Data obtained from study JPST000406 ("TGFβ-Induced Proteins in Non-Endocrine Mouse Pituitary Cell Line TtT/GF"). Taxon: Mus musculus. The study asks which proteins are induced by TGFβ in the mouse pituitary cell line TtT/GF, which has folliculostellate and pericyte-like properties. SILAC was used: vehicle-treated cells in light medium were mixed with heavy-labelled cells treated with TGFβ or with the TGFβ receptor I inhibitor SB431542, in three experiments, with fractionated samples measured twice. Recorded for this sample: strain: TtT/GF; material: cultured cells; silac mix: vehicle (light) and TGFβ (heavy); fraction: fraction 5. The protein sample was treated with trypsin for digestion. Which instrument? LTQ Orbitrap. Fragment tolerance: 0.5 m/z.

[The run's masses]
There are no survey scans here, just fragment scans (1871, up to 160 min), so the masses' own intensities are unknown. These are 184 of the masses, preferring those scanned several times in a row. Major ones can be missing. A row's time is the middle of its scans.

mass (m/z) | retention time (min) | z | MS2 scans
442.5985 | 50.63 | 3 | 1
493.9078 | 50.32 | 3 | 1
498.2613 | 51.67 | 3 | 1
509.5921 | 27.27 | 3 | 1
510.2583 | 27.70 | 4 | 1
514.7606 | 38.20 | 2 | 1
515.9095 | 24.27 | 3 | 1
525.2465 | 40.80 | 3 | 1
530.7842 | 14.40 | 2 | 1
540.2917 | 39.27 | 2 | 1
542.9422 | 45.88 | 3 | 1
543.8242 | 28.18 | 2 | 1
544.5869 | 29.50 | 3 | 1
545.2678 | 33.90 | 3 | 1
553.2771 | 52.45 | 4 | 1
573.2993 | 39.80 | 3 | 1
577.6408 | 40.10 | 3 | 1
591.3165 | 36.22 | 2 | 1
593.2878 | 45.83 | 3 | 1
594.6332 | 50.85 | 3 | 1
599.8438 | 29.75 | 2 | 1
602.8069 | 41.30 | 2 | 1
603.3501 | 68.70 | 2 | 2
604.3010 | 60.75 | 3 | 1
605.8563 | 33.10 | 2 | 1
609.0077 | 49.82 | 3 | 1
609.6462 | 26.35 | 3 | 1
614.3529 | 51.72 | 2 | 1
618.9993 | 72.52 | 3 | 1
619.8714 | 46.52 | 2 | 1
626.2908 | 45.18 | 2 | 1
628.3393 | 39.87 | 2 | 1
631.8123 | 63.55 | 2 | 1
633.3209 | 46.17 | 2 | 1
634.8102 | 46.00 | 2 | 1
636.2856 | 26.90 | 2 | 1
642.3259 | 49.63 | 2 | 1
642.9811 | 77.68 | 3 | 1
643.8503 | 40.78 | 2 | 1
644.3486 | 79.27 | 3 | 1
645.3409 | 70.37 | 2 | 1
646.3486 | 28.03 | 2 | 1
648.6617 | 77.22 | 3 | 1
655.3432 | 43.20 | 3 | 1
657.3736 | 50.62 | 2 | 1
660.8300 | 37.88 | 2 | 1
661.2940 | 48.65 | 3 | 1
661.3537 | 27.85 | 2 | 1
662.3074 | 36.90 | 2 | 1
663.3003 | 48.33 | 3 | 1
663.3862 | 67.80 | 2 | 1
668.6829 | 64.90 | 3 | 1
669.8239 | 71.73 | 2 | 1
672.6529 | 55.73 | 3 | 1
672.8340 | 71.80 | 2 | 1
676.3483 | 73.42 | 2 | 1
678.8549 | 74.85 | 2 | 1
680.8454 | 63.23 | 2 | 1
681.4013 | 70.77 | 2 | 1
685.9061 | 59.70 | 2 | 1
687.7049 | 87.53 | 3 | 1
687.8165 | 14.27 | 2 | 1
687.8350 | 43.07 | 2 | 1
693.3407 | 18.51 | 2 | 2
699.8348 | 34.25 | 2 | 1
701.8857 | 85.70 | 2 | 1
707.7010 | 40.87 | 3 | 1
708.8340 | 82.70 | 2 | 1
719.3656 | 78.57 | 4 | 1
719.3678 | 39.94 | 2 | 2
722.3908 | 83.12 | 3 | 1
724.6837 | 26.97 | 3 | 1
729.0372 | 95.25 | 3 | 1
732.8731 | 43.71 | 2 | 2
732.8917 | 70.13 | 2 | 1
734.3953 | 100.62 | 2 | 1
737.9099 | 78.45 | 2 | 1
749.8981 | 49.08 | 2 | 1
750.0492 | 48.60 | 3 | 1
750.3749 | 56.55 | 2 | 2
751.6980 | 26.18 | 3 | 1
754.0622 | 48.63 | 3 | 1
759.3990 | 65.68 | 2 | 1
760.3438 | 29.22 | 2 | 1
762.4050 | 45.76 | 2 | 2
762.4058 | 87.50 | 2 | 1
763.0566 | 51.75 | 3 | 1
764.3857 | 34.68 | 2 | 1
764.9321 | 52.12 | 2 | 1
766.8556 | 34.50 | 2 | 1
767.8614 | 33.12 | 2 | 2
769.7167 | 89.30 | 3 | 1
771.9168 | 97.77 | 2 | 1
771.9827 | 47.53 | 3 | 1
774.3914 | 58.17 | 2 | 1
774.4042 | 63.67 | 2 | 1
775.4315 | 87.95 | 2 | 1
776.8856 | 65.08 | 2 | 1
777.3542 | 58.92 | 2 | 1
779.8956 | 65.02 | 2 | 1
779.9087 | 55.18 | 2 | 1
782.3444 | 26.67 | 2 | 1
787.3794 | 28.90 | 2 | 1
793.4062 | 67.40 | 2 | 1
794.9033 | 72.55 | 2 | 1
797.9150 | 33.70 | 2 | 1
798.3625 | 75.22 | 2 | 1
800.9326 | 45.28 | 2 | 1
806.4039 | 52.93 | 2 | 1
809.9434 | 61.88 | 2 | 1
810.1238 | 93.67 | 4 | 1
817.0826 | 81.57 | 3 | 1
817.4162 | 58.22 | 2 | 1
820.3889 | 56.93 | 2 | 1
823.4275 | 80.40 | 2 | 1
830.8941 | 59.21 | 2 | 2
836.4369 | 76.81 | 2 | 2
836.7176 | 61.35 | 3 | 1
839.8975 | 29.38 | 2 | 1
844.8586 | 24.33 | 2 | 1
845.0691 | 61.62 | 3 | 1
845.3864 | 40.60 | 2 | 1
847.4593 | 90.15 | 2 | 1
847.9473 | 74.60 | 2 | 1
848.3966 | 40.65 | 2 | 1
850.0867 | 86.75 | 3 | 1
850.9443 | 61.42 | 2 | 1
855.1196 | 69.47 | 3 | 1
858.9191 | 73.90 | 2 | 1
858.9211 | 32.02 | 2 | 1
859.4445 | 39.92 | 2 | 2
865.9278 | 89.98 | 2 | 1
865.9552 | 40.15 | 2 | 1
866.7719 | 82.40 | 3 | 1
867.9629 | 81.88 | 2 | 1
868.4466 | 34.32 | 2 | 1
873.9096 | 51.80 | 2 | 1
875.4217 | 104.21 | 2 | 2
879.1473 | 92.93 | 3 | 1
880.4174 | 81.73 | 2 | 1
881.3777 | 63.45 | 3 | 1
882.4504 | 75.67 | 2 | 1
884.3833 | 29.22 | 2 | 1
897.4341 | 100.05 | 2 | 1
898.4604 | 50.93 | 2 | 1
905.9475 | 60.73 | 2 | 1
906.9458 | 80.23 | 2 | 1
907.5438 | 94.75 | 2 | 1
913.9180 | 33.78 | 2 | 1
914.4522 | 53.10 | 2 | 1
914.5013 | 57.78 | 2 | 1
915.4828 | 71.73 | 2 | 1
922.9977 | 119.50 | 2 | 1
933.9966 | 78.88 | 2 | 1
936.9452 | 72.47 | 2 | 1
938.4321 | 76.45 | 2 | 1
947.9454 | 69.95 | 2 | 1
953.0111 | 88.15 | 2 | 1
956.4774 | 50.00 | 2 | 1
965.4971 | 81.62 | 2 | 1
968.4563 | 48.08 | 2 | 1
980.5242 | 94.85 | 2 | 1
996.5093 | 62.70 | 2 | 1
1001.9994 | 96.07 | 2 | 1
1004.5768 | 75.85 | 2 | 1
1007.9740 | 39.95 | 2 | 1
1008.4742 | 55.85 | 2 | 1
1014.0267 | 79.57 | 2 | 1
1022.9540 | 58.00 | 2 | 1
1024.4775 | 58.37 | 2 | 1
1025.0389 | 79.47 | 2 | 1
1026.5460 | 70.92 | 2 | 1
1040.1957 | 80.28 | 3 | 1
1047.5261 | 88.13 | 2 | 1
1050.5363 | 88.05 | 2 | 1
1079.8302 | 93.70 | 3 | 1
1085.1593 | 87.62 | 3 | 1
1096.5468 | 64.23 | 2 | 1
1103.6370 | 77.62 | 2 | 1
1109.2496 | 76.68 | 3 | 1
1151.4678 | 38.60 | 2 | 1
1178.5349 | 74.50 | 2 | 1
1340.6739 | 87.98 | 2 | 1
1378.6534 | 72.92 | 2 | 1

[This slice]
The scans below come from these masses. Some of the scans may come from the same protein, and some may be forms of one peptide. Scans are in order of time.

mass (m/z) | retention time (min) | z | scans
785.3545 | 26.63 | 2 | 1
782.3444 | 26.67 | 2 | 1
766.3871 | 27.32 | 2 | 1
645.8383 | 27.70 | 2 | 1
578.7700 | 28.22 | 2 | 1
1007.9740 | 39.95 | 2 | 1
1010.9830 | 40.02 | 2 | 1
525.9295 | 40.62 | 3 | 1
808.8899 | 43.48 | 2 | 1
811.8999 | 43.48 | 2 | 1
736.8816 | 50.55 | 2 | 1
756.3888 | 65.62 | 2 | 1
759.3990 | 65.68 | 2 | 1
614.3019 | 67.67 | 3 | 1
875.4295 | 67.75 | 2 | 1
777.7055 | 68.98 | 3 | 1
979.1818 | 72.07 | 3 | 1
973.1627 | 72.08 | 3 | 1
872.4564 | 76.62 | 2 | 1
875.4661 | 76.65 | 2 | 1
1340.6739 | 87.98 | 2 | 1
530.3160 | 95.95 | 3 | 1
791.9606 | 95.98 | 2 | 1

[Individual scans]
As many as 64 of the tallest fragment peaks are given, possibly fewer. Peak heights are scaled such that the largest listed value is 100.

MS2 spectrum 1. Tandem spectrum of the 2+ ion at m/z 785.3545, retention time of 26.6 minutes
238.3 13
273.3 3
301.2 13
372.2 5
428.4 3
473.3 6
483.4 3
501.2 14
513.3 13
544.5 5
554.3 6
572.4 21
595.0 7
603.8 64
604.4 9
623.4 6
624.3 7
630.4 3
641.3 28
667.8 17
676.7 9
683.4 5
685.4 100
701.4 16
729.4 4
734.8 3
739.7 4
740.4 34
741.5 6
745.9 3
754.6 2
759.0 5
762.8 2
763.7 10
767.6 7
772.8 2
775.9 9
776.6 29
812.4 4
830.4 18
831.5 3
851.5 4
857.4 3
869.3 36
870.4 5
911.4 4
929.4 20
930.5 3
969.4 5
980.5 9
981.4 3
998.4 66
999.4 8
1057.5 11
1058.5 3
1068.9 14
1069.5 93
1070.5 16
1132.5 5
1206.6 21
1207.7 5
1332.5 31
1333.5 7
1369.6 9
Proposed sequence: TVYHAEEVQC[+57.0215]DGR[+6.0201], 0.99
Protein: Cysteine and glycine-rich protein 2 (Csrp2, P97314)
Fragment annotation:
ion	m/z
y2	238.3
y4	513.3
y5	641.3
y6	740.4
y7	869.3
y8	998.4
y9	1069.5
y10	1206.6
y10++	603.8
y11	1369.6
y11++	685.4
y12++	734.8
b4	501.2
b5	572.4
b6	701.4
b7	830.4
b8	929.4
b9	1057.5
b11	1332.5
y5-H2O	623.4
y5-NH3	624.3
y7-H2O	851.5
y8-H2O	980.5
b5-H2O	554.3
b6-H2O	683.4
b7-H2O	812.4
b8-H2O	911.4
a4	473.3
prec-H2O++	776.6
y6 isotope	741.5
b7 isotope	831.5
y7 isotope	870.4
b8 isotope	930.5
y8 isotope	999.4
b9 isotope	1058.5
y9 isotope	1070.5
y10 isotope	1207.7
b11 isotope	1333.5

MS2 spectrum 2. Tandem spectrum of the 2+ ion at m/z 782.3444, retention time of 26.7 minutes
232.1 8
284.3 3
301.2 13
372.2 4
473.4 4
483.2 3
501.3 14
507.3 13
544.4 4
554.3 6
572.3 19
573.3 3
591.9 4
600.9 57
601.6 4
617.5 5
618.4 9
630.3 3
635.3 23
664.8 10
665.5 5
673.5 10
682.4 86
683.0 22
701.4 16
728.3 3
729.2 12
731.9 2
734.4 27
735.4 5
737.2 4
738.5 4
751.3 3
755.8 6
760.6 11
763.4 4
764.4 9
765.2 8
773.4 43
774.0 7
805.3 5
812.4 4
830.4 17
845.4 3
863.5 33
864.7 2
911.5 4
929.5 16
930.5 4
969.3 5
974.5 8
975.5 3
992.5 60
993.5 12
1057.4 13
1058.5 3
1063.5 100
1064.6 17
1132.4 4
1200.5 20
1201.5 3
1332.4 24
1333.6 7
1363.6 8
Compared with scan 1, the neutral mass is about 6.02 Da lighter. Shared peaks include scan 1's b4, b5, b6, b7, b8 and b9. Shifted by that mass: that scan's y2 to 232.1, y4 to 507.3, y5 to 635.3, y6 to 734.4, y7 to 863.5.
Proposed sequence: TVYHAEEVQC[+57.0215]DGR, 0.99
Protein: Cysteine and glycine-rich protein 2 (Csrp2, P97314)
Fragment annotation:
ion	m/z
y2	232.1
y4	507.3
y5	635.3
y6	734.4
y7	863.5
y8	992.5
y9	1063.5
y10	1200.5
y10++	600.9
y11	1363.6
y11++	682.4
y12++	731.9
b4	501.3
b5	572.3
b6	701.4
b7	830.4
b8	929.5
b9	1057.4
y7-H2O	845.4
y8-H2O	974.5
y11-H2O++	673.5
b4-H2O	483.2
b5-H2O	554.3
b7-H2O	812.4
b8-H2O	911.5
a4	473.4
a5	544.4
prec-H2O++	773.4
b5 isotope	573.3
y6 isotope	735.4
b8 isotope	930.5
y8 isotope	993.5
b9 isotope	1058.5
y9 isotope	1064.6
y10 isotope	1201.5

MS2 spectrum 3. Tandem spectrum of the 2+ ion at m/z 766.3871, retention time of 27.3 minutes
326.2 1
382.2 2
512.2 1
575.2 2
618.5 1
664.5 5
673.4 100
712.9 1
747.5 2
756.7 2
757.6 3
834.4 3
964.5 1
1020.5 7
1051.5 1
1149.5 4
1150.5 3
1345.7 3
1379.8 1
Proposed sequence: SVPVEGESEHVSAAK[+6.0201], 0.99
Protein: General vesicular transport factor p115 (Uso1, Q9Z1Z0)
Fragment annotation:
ion	m/z
y4	382.2
y8	834.4
y10	1020.5
y11	1149.5
y13	1345.7
y13++	673.4
b5	512.2
b10	1051.5
b11	1150.5
y13-H2O++	664.5
prec-H2O++	757.6

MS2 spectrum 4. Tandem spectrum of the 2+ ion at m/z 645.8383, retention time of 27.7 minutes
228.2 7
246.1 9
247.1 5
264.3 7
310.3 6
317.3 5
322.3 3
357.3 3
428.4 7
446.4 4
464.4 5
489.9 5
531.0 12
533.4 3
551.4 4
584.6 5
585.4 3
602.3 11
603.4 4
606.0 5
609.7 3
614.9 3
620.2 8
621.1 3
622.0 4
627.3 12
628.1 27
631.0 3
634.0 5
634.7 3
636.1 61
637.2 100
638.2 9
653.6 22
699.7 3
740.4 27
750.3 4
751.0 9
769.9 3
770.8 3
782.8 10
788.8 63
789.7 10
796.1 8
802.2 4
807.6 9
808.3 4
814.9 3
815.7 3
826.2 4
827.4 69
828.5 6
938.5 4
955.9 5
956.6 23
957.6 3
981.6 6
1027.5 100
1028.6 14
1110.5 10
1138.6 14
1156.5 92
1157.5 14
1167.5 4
Proposed sequence: K[+6.0201]EAESSPFVER[+6.0201], 0.99
Protein: Endoplasmin (Hsp90b1, P08113)
Fragment annotation:
ion	m/z
y2	310.3
y6	740.4
y7	827.4
y8	956.6
y9	1027.5
y10	1156.5
b2	264.3
b5	551.4
b9	981.6
b10	1110.5
y8-H2O	938.5
y10-H2O	1138.6
b2-H2O	246.1
b6-H2O	620.2
prec-H2O++	637.2
b6-H2O isotope	621.1
y7 isotope	828.5
y8 isotope	957.6
y9 isotope	1028.6
y10 isotope	1157.5

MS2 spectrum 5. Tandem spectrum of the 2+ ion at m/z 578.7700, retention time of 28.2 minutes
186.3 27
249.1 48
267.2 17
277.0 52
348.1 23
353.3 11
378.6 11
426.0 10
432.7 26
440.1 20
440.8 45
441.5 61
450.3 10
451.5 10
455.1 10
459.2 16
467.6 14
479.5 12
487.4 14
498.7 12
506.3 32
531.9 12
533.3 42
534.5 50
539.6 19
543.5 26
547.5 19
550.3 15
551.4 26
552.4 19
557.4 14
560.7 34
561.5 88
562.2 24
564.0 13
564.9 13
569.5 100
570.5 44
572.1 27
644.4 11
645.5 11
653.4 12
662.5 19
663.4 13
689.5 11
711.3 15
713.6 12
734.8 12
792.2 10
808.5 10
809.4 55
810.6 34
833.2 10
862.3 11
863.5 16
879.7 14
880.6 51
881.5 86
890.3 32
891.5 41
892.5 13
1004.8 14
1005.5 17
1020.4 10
Proposed sequence: FEAFEHENK[+6.0201], 0.99
Protein: Vacuolar protein sorting-associated protein 29 (Vps29, Q9QZ88)
Fragment annotation:
ion	m/z
y2	267.2
y4	533.3
y5	662.5
y6	809.4
y7	880.6
y7++	440.8
b2	277.0
b3	348.1
b7	890.3
a2	249.1
prec-H2O++	569.5
y6 isotope	810.6

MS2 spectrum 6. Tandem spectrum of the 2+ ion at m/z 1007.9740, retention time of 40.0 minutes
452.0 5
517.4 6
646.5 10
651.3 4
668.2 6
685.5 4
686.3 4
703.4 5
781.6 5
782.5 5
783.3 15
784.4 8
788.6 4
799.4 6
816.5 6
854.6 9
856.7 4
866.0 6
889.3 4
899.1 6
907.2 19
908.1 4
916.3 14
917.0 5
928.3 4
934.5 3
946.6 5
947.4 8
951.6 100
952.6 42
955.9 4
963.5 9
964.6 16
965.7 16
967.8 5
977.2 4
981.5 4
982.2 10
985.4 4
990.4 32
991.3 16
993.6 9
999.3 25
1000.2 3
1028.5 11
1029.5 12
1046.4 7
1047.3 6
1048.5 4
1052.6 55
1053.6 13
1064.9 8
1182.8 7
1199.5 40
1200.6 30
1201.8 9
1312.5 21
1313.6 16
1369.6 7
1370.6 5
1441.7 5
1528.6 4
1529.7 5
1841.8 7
Proposed sequence: SPTNSSEIFTPAHEENVR, 0.99
Protein: Mapk-regulated corepressor-interacting protein 1 (Mcrip1, Q3UGS4)
Fragment annotation:
ion	m/z
y4	517.4
y5	646.5
y6	783.3
y7	854.6
y8	951.6
y9	1052.6
y10	1199.5
y11	1312.5
y12	1441.7
y16++	916.3
y17++	964.6
b7	703.4
b8	816.5
b9	963.5
b13	1369.6
y8-NH3	934.5
y16-H2O++	907.2
b7-NH3	686.3
b8-NH3	799.4
b9-NH3	946.6
b10-H2O	1046.4
a8	788.6
prec-H2O++	999.3
y6 isotope	784.4
y8 isotope	952.6
y9 isotope	1053.6
y10 isotope	1200.6
y11 isotope	1313.6
b13 isotope	1370.6

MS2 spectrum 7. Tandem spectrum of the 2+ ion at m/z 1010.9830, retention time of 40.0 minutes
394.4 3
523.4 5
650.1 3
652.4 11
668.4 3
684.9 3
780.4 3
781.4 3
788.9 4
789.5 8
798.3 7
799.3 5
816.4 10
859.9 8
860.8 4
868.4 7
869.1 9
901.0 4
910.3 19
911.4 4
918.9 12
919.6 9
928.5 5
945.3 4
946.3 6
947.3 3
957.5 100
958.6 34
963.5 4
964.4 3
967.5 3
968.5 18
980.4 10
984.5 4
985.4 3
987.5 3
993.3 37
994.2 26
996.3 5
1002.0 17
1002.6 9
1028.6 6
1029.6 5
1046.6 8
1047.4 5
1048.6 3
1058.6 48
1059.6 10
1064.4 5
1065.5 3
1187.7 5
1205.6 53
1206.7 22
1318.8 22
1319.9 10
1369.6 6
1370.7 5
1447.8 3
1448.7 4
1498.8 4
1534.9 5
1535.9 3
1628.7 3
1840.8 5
Relative to scan 6, this peptide measures about 6.02 Da heavier. Shared peaks include that scan's b8, b9 and b13. Moved by the same mass: scan 6's y4 to 523.4, y5 to 652.4, y6 to 789.5, y8 to 957.5, y9 to 1058.6.
Proposed sequence: SPTNSSEIFTPAHEENVR[+6.0201], 0.99
Protein: Mapk-regulated corepressor-interacting protein 1 (Mcrip1, Q3UGS4)
Fragment annotation:
ion	m/z
y3	394.4
y4	523.4
y5	652.4
y6	789.5
y8	957.5
y9	1058.6
y10	1205.6
y11	1318.8
y12	1447.8
y13	1534.9
y15++	868.4
y16++	918.9
y17++	967.5
b8	816.4
b9	963.5
b10	1064.4
b13	1369.6
b14	1498.8
b17	1840.8
y10-H2O	1187.7
y16-H2O++	910.3
b8-H2O	798.3
b10-H2O	1046.6
y15-H2O++ or y15-NH3++	859.9
prec-H2O++	1002.0
y8 isotope	958.6
b9 isotope	964.4
y9 isotope	1059.6
b10 isotope	1065.5
y10 isotope	1206.7
y11 isotope	1319.9
b13 isotope	1370.7
y12 isotope	1448.7
y13 isotope	1535.9

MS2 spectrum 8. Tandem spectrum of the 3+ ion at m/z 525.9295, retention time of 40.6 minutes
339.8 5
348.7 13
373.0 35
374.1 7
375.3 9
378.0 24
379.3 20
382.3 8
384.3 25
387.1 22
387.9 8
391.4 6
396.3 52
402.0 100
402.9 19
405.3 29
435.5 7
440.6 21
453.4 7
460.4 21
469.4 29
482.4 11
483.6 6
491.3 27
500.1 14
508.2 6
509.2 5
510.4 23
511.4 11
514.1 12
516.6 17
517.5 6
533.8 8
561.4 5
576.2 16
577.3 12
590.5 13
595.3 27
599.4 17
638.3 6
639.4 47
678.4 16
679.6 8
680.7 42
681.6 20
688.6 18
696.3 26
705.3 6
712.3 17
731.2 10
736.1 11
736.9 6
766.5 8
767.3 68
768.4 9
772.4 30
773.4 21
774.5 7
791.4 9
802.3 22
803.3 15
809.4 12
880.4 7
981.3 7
Proposed sequence: DHQTITIQEMPEK[+6.0201], 0.99
Protein: DNA replication licensing factor MCM3 (Mcm3, P25206)
Fragment annotation:
ion	m/z
y3	379.3
y4	510.4
y5	639.4
y6	767.3
y6++	384.3
y7	880.4
y8++	491.3
y12++	731.2
b5	595.3
b6++	348.7
b7	809.4
b7++	405.3
b8++	469.4
b9++	533.8
b10++	599.4
b12++	712.3
b6-H2O	678.4
b6-H2O++	339.8
b7-H2O++	396.3
b8-H2O++	460.4
b6-H2O isotope	679.6
y6 isotope	768.4

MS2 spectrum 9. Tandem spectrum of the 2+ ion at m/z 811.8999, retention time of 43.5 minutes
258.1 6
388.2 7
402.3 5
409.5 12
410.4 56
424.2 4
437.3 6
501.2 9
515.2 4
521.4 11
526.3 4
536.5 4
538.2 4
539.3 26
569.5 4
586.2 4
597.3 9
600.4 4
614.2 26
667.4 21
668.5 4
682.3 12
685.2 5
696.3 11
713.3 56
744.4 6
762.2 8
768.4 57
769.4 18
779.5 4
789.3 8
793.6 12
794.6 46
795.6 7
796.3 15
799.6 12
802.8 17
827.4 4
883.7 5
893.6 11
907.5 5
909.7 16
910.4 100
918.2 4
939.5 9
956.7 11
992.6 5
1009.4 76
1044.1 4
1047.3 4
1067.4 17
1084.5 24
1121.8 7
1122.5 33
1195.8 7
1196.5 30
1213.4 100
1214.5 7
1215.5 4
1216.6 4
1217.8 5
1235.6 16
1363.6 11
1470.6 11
Proposed sequence: VC[+57.0215]QLLVNEQEPC[+57.0215]K[+6.0201], 0.99
Protein: Ubiquitin carboxyl-terminal hydrolase 47 (Usp47, Q8BY87)
Fragment annotation:
ion	m/z
y3	410.4
y4	539.3
y5	667.4
y6	796.3
y7	910.4
y8	1009.4
y9	1122.5
y10	1235.6
y11	1363.6
y11++	682.3
b3	388.2
b4	501.2
b5	614.2
b6	713.3
b7	827.4
b8	956.7
b9	1084.5
b10	1213.4
b12	1470.6
y4-H2O	521.4
y10-H2O	1217.8
b5-NH3	597.3
b6-NH3	696.3
b8-NH3	939.5
b9-NH3	1067.4
b10-NH3	1196.5
a5	586.2
prec-H2O++	802.8
y5 isotope	668.5
b10 isotope	1214.5

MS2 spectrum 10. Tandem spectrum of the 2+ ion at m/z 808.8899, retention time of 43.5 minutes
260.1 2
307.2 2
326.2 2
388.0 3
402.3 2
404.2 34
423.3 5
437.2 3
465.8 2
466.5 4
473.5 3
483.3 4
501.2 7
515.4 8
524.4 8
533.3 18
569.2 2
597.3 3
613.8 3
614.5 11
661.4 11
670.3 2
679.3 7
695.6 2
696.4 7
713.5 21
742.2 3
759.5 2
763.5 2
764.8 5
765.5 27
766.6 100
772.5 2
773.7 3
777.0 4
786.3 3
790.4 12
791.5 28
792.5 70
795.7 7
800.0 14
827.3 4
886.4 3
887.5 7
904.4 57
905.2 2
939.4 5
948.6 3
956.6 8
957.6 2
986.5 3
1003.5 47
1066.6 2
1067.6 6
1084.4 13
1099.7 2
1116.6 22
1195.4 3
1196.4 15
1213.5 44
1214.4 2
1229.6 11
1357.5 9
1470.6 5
Against scan 9, this peptide measures about 6.02 Da lighter. Shared peaks include scan 9's b4, b5, b6, b7, b8, b9, b10 and b12. Moved by the same mass: that scan's y3 to 404.2, y4 to 533.3, y5 to 661.4, y6 to 790.4, y7 to 904.4.
Proposed sequence: VC[+57.0215]QLLVNEQEPC[+57.0215]K, 0.99
Protein: Ubiquitin carboxyl-terminal hydrolase 47 (Usp47, Q8BY87)
Fragment annotation:
ion	m/z
y2	307.2
y3	404.2
y4	533.3
y5	661.4
y6	790.4
y7	904.4
y8	1003.5
y9	1116.6
y10	1229.6
y11	1357.5
y11++	679.3
b2	260.1
b3	388.0
b4	501.2
b5	614.5
b6	713.5
b7	827.3
b8	956.6
b9	1084.4
b10	1213.5
b12	1470.6
y4-H2O	515.4
y7-H2O	886.4
y8-NH3	986.5
b4-H2O	483.3
b5-NH3	597.3
b6-H2O	695.6
b6-NH3	696.4
b8-NH3	939.4
b9-H2O	1066.6
b9-NH3	1067.6
b10-NH3	1196.4
prec-H2O++	800.0
y7 isotope	905.2
b8 isotope	957.6
b10 isotope	1214.4

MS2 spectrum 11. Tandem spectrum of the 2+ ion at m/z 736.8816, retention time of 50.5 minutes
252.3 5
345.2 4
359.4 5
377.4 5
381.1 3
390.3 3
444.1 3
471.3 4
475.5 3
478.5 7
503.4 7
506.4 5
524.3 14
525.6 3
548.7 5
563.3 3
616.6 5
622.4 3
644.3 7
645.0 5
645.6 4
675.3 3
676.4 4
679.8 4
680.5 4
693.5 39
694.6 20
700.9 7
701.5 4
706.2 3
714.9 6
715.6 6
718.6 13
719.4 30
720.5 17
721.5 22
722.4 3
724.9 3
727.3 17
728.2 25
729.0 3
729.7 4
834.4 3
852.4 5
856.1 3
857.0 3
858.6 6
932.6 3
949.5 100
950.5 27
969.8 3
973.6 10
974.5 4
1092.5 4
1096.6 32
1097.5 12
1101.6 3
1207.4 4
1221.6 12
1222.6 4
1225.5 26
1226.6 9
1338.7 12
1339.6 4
Proposed sequence: K[+6.0201]IEFPMPNEEAR[+6.0201], 0.99
Protein: 26S proteasome regulatory subunit 6A (Psmc3, O88685)
Fragment annotation:
ion	m/z
y2	252.3
y3	381.1
y6	721.5
y7	852.4
y8	949.5
y9	1096.6
y10	1225.5
y11	1338.7
b3	377.4
b4	524.3
b9	1092.5
b10	1221.6
y7-H2O	834.4
b3-H2O	359.4
b4-H2O	506.4
prec-H2O++	728.2
y6 isotope	722.4
y8 isotope	950.5
y9 isotope	1097.5
b10 isotope	1222.6
y10 isotope	1226.6
y11 isotope	1339.6

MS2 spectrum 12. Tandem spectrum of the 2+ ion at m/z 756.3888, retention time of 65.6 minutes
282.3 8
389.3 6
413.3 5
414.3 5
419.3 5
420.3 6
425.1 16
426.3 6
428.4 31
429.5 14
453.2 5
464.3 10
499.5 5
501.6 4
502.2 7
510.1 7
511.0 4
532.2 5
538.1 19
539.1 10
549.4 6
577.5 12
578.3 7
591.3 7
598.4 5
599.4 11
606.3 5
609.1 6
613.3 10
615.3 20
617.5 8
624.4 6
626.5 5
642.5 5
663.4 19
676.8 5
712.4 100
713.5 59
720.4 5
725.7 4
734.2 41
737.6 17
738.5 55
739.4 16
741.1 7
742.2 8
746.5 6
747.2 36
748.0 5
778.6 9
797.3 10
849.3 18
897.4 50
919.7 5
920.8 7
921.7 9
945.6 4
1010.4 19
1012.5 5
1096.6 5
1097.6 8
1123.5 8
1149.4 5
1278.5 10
Proposed sequence: IFQILYANEGESK, 0.99
Protein: Rho-associated protein kinase 2 (Rock2, P70336)
Fragment annotation:
ion	m/z
y4	420.3
y5	549.4
y6	663.4
y7	734.2
y8	897.4
y9	1010.4
y10	1123.5
y11++	626.5
b3	389.3
b4	502.2
b5	615.3
b6	778.6
b7	849.3
b10	1149.4
b11	1278.5
y5-NH3	532.2
y11-H2O++	617.5
b5-NH3	598.4
prec-H2O++	747.2

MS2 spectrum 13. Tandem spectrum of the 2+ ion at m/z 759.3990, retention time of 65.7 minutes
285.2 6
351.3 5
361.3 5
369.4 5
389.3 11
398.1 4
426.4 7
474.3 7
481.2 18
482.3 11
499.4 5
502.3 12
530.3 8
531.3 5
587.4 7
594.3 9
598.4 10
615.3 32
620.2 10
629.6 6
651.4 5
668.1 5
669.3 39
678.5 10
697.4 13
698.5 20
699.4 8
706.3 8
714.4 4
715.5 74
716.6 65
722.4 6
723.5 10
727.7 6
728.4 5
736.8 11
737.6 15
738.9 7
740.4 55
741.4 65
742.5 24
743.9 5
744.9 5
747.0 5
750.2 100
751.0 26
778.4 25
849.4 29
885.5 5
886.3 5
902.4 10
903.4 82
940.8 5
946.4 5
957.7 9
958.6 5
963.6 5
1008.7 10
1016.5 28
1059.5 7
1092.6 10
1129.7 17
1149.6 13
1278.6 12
Relative to scan 12, the neutral mass is about 6.02 Da heavier. Recurring here: that scan's b3, b4, b5, b6, b7, b10 and b11. Moved by the same mass: scan 12's y4 to 426.4, y6 to 669.3, y7 to 740.4, y8 to 903.4, y9 to 1016.5.
Proposed sequence: IFQILYANEGESK[+6.0201], 0.99
Protein: Rho-associated protein kinase 2 (Rock2, P70336)
Fragment annotation:
ion	m/z
y4	426.4
y6	669.3
y7	740.4
y8	903.4
y9	1016.5
y10	1129.7
y11++	629.6
b3	389.3
b4	502.3
b5	615.3
b6	778.4
b7	849.4
b8	963.6
b9	1092.6
b10	1149.6
b11	1278.6
y6-H2O	651.4
y7-H2O	722.4
y8-H2O	885.5
b5-NH3	598.4
a3	361.3
a4	474.3
a5	587.4
prec-H2O++	750.2

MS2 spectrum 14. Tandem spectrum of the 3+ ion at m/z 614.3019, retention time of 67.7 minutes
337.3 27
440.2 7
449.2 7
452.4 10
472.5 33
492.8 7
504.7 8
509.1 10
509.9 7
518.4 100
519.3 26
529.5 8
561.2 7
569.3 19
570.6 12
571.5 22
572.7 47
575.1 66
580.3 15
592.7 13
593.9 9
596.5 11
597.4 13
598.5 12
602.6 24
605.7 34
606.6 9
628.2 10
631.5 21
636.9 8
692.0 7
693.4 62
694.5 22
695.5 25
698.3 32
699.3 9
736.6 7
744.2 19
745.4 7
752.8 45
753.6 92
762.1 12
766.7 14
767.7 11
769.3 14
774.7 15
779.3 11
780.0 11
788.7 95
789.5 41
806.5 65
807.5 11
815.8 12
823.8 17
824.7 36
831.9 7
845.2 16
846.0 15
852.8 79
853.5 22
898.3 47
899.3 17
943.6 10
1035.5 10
Proposed sequence: HGNMEEAEHLLQDAIK[+6.0201], 0.99
Protein: Pre-mRNA-processing factor 39 (Prpf39, Q8K2Z2)
Fragment annotation:
ion	m/z
y3	337.3
y4	452.4
y5	580.3
y6	693.4
y7	806.5
y8	943.6
y8++	472.5
y10++	572.7
y11++	636.9
y14++	823.8
y15++	852.8
b4	440.2
b6	698.3
b7	769.3
b8	898.3
b9	1035.5
b9++	518.4
b10++	575.1
b11++	631.5
b12++	695.5
b13++	752.8
b14++	788.7
b15++	845.2
b14-H2O++	779.3
y6 isotope	694.5
b6 isotope	699.3
y7 isotope	807.5
b8 isotope	899.3

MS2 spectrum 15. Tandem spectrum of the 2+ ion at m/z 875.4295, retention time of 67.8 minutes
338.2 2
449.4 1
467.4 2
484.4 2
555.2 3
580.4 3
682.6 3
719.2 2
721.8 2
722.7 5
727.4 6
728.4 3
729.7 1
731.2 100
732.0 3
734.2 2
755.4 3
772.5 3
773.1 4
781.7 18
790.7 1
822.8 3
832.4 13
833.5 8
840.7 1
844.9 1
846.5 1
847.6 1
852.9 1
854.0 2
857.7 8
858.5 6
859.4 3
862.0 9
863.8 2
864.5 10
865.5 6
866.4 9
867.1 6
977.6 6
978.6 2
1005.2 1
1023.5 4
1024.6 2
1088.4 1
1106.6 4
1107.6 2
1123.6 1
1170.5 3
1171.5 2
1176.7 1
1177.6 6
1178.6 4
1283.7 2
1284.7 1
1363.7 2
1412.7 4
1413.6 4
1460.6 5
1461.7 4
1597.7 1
Proposed sequence: GMTPGEAEIHFLENAK[+6.0201], 0.99
Protein: Band 4.1-like protein 1 (Epb41l1, Q9Z2H5)
Fragment annotation:
ion	m/z
y3	338.2
y4	467.4
y5	580.4
y6	727.4
y7	864.5
y8	977.6
y9	1106.6
y10	1177.6
y12++	682.6
y13	1460.6
y13++	731.2
y14++	781.7
b10	1023.5
b11	1170.5
b12	1283.7
b13	1412.7
b15	1597.7
y13-H2O++	721.8
y14-H2O++	772.5
b6-H2O	555.2
b8-H2O	755.4
prec-H2O++	866.4
y6 isotope	728.4
y7 isotope	865.5
y8 isotope	978.6
b10 isotope	1024.6
y9 isotope	1107.6
b11 isotope	1171.5
y10 isotope	1178.6
b12 isotope	1284.7
b13 isotope	1413.6
y13 isotope	1461.7

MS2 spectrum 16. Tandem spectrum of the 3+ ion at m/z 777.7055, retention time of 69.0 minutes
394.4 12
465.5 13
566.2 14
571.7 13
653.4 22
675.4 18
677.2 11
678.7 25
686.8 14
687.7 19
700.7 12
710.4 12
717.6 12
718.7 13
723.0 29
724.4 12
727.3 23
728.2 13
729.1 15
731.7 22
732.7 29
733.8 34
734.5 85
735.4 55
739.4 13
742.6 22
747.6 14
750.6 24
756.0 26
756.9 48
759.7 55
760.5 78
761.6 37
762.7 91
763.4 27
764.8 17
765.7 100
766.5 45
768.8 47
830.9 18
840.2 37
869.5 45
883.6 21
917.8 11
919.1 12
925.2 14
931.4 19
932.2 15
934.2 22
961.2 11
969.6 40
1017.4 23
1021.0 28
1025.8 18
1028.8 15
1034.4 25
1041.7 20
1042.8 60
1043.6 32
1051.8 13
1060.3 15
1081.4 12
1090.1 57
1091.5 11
Proposed sequence: FVFTPHMEAEC[+57.0215]LSESTALQK[+6.0201], 0.99
Protein: Fatty acid synthase (Fasn, P19096)
Fragment annotation:
ion	m/z
y3	394.4
y4	465.5
y5	566.2
y6	653.4
y8	869.5
y16++	919.1
y18++	1042.8
b11++	675.4
b14++	840.2
b15++	883.6
b16++	934.2
b19++	1090.1
y17++ or b17++	969.6

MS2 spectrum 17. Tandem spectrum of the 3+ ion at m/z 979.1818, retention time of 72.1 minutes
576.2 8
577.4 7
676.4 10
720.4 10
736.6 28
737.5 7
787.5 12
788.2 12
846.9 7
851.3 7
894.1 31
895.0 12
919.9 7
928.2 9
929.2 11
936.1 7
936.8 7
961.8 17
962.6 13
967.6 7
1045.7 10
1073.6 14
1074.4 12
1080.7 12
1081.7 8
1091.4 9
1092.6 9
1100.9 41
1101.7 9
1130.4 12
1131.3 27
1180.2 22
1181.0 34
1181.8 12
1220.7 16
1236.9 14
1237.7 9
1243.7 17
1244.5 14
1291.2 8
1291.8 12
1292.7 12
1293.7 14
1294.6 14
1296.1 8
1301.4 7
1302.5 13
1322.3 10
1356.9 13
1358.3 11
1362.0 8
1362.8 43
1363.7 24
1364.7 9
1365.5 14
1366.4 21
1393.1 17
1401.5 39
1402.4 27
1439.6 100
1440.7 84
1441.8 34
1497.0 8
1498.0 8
Proposed sequence: K[+6.0201]AEEIVNGMIEAAK[+6.0201]PVYTQDC[+57.0215]PLAAAK[+6.0201], 0.99
Protein: Alanine--tRNA ligase, cytoplasmic (Aars1, Q8BGQ7)
Fragment annotation:
ion	m/z
y10	1080.7
y11	1243.7
y13	1439.6
y13++	720.4
y22++	1180.2
y23++	1236.9
y24++	1301.4
y26++	1401.5
b5	577.4
b6	676.4
b11	1220.7
b12	1291.8
b13	1362.8
b14	1497.0
b16++	846.9
b20++	1100.9
b21++	1181.0
y14++ or y22+++	787.5
y20++ or b10-H2O	1073.6
b25++ or y25-H2O++	1356.9
y10 isotope	1081.7
y11 isotope	1244.5
b13 isotope	1363.7
y13 isotope	1440.7
b14 isotope	1498.0

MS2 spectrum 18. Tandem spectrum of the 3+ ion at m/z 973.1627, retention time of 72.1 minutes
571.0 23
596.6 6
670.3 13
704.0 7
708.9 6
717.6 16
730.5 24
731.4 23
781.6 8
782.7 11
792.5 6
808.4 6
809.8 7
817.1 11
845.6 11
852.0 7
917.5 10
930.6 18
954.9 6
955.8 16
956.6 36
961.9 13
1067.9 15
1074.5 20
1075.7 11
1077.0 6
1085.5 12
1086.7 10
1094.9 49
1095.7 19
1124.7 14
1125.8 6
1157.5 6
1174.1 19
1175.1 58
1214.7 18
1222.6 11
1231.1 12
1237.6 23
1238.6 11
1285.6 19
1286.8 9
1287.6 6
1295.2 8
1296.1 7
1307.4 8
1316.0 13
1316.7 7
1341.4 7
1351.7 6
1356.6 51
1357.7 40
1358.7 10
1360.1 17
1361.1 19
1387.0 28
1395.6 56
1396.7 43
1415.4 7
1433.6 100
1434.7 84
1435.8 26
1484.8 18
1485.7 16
Proposed sequence: KAEEIVNGMIEAAKPVYTQDC[+57.0215]PLAAAK, 0.99
Protein: Alanine--tRNA ligase, cytoplasmic (Aars1, Q8BGQ7)
Fragment annotation:
ion	m/z
y7	730.5
y8	845.6
y10	1074.5
y11	1237.6
y13	1433.6
y13++	717.6
y14++	781.6
y15++	817.1
y20++	1067.9
y21++	1124.7
y22++	1174.1
y23++	1231.1
y24++	1295.2
y25++	1360.1
y26++	1395.6
y26+++	930.6
b6	670.3
b10	1085.5
b11	1214.7
b12	1285.6
b13	1356.6
b14	1484.8
b20++	1094.9
b21++	1175.1
y10 isotope	1075.7
b10 isotope	1086.7
y11 isotope	1238.6
b12 isotope	1286.8
b13 isotope	1357.7
y13 isotope	1434.7
b14 isotope	1485.7

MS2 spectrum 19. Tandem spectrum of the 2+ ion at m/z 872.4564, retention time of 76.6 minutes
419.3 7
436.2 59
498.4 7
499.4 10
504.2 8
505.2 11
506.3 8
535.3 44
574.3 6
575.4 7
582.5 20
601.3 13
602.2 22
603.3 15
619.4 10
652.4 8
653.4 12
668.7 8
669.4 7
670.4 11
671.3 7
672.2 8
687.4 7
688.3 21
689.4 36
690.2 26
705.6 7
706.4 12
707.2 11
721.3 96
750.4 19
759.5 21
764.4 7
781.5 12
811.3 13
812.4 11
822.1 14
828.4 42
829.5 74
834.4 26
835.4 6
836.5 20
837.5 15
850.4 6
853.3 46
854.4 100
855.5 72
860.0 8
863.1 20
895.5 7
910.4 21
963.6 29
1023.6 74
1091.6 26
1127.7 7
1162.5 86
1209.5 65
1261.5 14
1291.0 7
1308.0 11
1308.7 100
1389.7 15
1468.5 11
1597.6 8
Proposed sequence: LIQQVAQEIWVC[+57.0215]EK, 0.99
Protein: ATP-binding cassette sub-family F member 2 (Abcf2, Q99LE6)
Fragment annotation:
ion	m/z
y3	436.2
y4	535.3
y5	721.3
y6	834.4
y7	963.6
y8	1091.6
y9	1162.5
y10	1261.5
y11	1389.7
y12++	759.5
b5	582.5
b6	653.4
b7	781.5
b8	910.4
b9	1023.6
b10	1209.5
b11	1308.7
b13	1597.6
y3-NH3	419.3
y12-H2O++	750.4
b7-NH3	764.4
y6 isotope	835.4

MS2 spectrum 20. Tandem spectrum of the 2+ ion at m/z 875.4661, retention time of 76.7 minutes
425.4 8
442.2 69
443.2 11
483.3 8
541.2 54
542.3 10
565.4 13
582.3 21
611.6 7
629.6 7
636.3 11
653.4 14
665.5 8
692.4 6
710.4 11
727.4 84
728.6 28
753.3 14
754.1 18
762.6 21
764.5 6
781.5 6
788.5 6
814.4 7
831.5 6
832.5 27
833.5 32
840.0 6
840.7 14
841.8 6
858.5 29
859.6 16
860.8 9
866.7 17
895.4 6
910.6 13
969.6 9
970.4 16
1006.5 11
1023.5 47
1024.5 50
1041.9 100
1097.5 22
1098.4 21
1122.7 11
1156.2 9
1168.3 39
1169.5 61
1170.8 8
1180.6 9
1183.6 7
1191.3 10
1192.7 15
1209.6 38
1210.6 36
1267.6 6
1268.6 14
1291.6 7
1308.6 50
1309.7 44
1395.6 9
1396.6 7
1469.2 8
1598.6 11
Against scan 19, the neutral mass is about 6.02 Da heavier. The peaks in common include scan 19's b5, b6, b7, b8, b9, b10 and b11. Moved by the same mass: that scan's y3 to 442.2, y4 to 541.2, y5 to 727.4, y8 to 1097.5, y9 to 1168.3.
Proposed sequence: LIQQVAQEIWVC[+57.0215]EK[+6.0201], 0.99
Protein: ATP-binding cassette sub-family F member 2 (Abcf2, Q99LE6)
Fragment annotation:
ion	m/z
y3	442.2
y4	541.2
y5	727.4
y8	1097.5
y9	1168.3
y10	1267.6
y11	1395.6
y12++	762.6
b4	483.3
b5	582.3
b6	653.4
b7	781.5
b8	910.6
b9	1023.5
b10	1209.6
b11	1308.6
y5-NH3	710.4
b6-NH3	636.3
b7-NH3	764.5
b9-NH3	1006.5
b11-NH3	1291.6
y12-H2O++ or a7	753.3
prec-H2O++	866.7
y3 isotope	443.2
y4 isotope	542.3
y5 isotope	728.6
b10 isotope	1210.6
b11 isotope	1309.7
y11 isotope	1396.6

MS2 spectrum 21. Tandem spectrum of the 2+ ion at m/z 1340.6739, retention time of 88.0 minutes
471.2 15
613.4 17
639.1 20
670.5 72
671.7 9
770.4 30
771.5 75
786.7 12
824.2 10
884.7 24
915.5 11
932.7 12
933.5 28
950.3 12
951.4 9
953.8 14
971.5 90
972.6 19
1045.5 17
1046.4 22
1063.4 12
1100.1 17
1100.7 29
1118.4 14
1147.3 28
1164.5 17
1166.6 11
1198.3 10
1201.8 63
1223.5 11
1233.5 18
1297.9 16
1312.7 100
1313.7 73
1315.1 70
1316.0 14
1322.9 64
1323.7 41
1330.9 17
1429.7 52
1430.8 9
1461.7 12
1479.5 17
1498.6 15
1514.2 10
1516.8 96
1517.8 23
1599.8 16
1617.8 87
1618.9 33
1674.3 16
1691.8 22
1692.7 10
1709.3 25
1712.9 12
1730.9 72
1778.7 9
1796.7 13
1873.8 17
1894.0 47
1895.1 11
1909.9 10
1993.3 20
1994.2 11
Proposed sequence: QGAAC[+57.0215]SVLYLTSVETESLTGPQAVAK, 0.99
Protein: Tensin-2 (Tns2, Q8CGB6)
Fragment annotation:
ion	m/z
y6	613.4
y7	670.5
y8	771.5
y9	884.7
y10	971.5
y11	1100.7
y12	1201.8
y13	1330.9
y14	1429.7
y15	1516.8
y16	1617.8
y17	1730.9
y18	1894.0
b9	950.3
b10	1063.4
b11	1164.5
b17	1796.7
b18	1909.9
y16-H2O	1599.8
y17-H2O	1712.9
b5-NH3	471.2
b8-NH3	770.4
b9-NH3	933.5
b10-H2O	1045.5
b10-NH3	1046.4
b12-H2O	1233.5
b14-H2O	1461.7
b16-H2O	1691.8
b17-H2O	1778.7
y7 isotope	671.7
y10 isotope	972.6
y14 isotope	1430.8
y15 isotope	1517.8
y16 isotope	1618.9
b16-H2O isotope	1692.7
y18 isotope	1895.1

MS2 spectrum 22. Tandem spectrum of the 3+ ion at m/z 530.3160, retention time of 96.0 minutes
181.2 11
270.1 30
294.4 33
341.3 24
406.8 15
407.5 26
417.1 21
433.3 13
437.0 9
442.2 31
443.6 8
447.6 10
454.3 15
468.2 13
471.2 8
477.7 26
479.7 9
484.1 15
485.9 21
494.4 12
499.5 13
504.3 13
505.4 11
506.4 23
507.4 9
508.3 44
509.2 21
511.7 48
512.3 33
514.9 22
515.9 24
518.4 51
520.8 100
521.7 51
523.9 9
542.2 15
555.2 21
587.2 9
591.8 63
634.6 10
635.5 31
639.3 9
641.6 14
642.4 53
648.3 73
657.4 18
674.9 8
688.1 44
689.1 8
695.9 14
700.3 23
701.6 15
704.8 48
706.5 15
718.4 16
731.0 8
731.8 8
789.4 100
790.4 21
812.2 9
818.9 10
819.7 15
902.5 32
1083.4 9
Proposed sequence: QVLLSAAEAAEVILR[+6.0201], 0.90
Protein: T-complex protein 1 subunit beta (Cct2, P80314)
Fragment annotation:
ion	m/z
y1	181.2
y2	294.4
y3	407.5
y4	506.4
y5	635.5
y6	706.5
y14++	731.0
b3	341.3
b8++	406.8
b9++	442.2
b12++	591.8
b13++	648.3
b14++	704.8
b4 or y8++	454.3
y4 isotope	507.4

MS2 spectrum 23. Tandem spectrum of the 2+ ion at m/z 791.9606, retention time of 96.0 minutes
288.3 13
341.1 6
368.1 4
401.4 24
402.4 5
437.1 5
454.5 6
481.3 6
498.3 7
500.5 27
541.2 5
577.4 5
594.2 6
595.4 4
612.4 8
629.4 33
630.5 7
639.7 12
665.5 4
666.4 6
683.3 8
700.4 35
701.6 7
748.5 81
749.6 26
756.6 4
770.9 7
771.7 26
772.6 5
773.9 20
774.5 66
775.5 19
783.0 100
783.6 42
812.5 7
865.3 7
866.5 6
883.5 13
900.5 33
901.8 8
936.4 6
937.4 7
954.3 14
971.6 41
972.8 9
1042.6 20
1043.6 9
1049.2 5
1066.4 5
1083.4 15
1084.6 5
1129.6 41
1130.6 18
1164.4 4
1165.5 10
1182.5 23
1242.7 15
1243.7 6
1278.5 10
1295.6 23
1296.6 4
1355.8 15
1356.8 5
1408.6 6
Against scan 22, this peptide measures about 6.02 Da lighter. Recurring here: scan 22's b3. Moved by the same mass: scan 22's y2 to 288.3, y3 to 401.4, y4 to 500.5, y5 to 629.4, y6 to 700.4.
Proposed sequence: QVLLSAAEAAEVILR, 0.99
Protein: T-complex protein 1 subunit beta (Cct2, P80314)
Fragment annotation:
ion	m/z
y2	288.3
y3	401.4
y4	500.5
y5	629.4
y6	700.4
y7	771.7
y8	900.5
y9	971.6
y10	1042.6
y11	1129.6
y12	1242.7
y13	1355.8
b3	341.1
b5	541.2
b8	812.5
b9	883.5
b10	954.3
b11	1083.4
b12	1182.5
b13	1295.6
b4-NH3	437.1
b6-H2O	594.2
b7-H2O	665.5
b7-NH3	666.4
b10-H2O	936.4
b10-NH3	937.4
b11-NH3	1066.4
b12-NH3	1165.5
b13-NH3	1278.5
prec-H2O++	783.0
y3 isotope	402.4
y5 isotope	630.5
y7 isotope	772.6
y9 isotope	972.8
y10 isotope	1043.6
y11 isotope	1130.6
y12 isotope	1243.7
b13 isotope	1296.6
y13 isotope	1356.8

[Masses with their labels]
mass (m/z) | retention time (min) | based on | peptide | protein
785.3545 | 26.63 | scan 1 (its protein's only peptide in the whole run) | TVYHAEEVQC[+57.0215]DGR[+6.0201] | Csrp2 (rests on one peptide)
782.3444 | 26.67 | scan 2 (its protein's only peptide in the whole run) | TVYHAEEVQC[+57.0215]DGR | Csrp2 (rests on one peptide)
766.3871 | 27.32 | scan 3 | SVPVEGESEHVSAAK[+6.0201] | Uso1
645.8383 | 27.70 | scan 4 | K[+6.0201]EAESSPFVER[+6.0201] | Hsp90b1
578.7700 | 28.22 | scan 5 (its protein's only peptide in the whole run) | FEAFEHENK[+6.0201] | Vps29 (rests on one peptide)
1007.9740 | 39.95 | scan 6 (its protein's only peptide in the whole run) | SPTNSSEIFTPAHEENVR | Mcrip1 (rests on one peptide)
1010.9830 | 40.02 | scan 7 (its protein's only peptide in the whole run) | SPTNSSEIFTPAHEENVR[+6.0201] | Mcrip1 (rests on one peptide)
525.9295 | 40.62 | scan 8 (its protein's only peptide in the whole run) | DHQTITIQEMPEK[+6.0201] | Mcm3 (rests on one peptide)
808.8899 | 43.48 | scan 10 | VC[+57.0215]QLLVNEQEPC[+57.0215]K | Usp47
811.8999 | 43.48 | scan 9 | VC[+57.0215]QLLVNEQEPC[+57.0215]K[+6.0201] | Usp47
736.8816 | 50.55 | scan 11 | K[+6.0201]IEFPMPNEEAR[+6.0201] | Psmc3
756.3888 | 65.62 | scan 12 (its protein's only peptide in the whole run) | IFQILYANEGESK | Rock2 (rests on one peptide)
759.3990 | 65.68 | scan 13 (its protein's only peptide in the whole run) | IFQILYANEGESK[+6.0201] | Rock2 (rests on one peptide)
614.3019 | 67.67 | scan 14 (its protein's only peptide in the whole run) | HGNMEEAEHLLQDAIK[+6.0201] | Prpf39 (rests on one peptide)
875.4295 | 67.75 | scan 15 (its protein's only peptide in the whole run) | GMTPGEAEIHFLENAK[+6.0201] | Epb41l1 (rests on one peptide)
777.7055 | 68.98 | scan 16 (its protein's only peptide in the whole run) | FVFTPHMEAEC[+57.0215]LSESTALQK[+6.0201] | Fasn (rests on one peptide)
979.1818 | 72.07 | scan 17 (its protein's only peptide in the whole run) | K[+6.0201]AEEIVNGMIEAAK[+6.0201]PVYTQDC[+57.0215]PLAAAK[+6.0201] | Aars1 (rests on one peptide)
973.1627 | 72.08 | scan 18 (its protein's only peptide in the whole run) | KAEEIVNGMIEAAKPVYTQDC[+57.0215]PLAAAK | Aars1 (rests on one peptide)
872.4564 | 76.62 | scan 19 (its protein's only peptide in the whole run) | LIQQVAQEIWVC[+57.0215]EK | Abcf2 (rests on one peptide)
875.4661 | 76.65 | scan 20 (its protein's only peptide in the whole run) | LIQQVAQEIWVC[+57.0215]EK[+6.0201] | Abcf2 (rests on one peptide)
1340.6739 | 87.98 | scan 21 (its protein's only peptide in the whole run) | QGAAC[+57.0215]SVLYLTSVETESLTGPQAVAK | Tns2 (rests on one peptide)
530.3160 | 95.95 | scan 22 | QVLLSAAEAAEVILR[+6.0201] | Cct2
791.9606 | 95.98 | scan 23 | QVLLSAAEAAEVILR | Cct2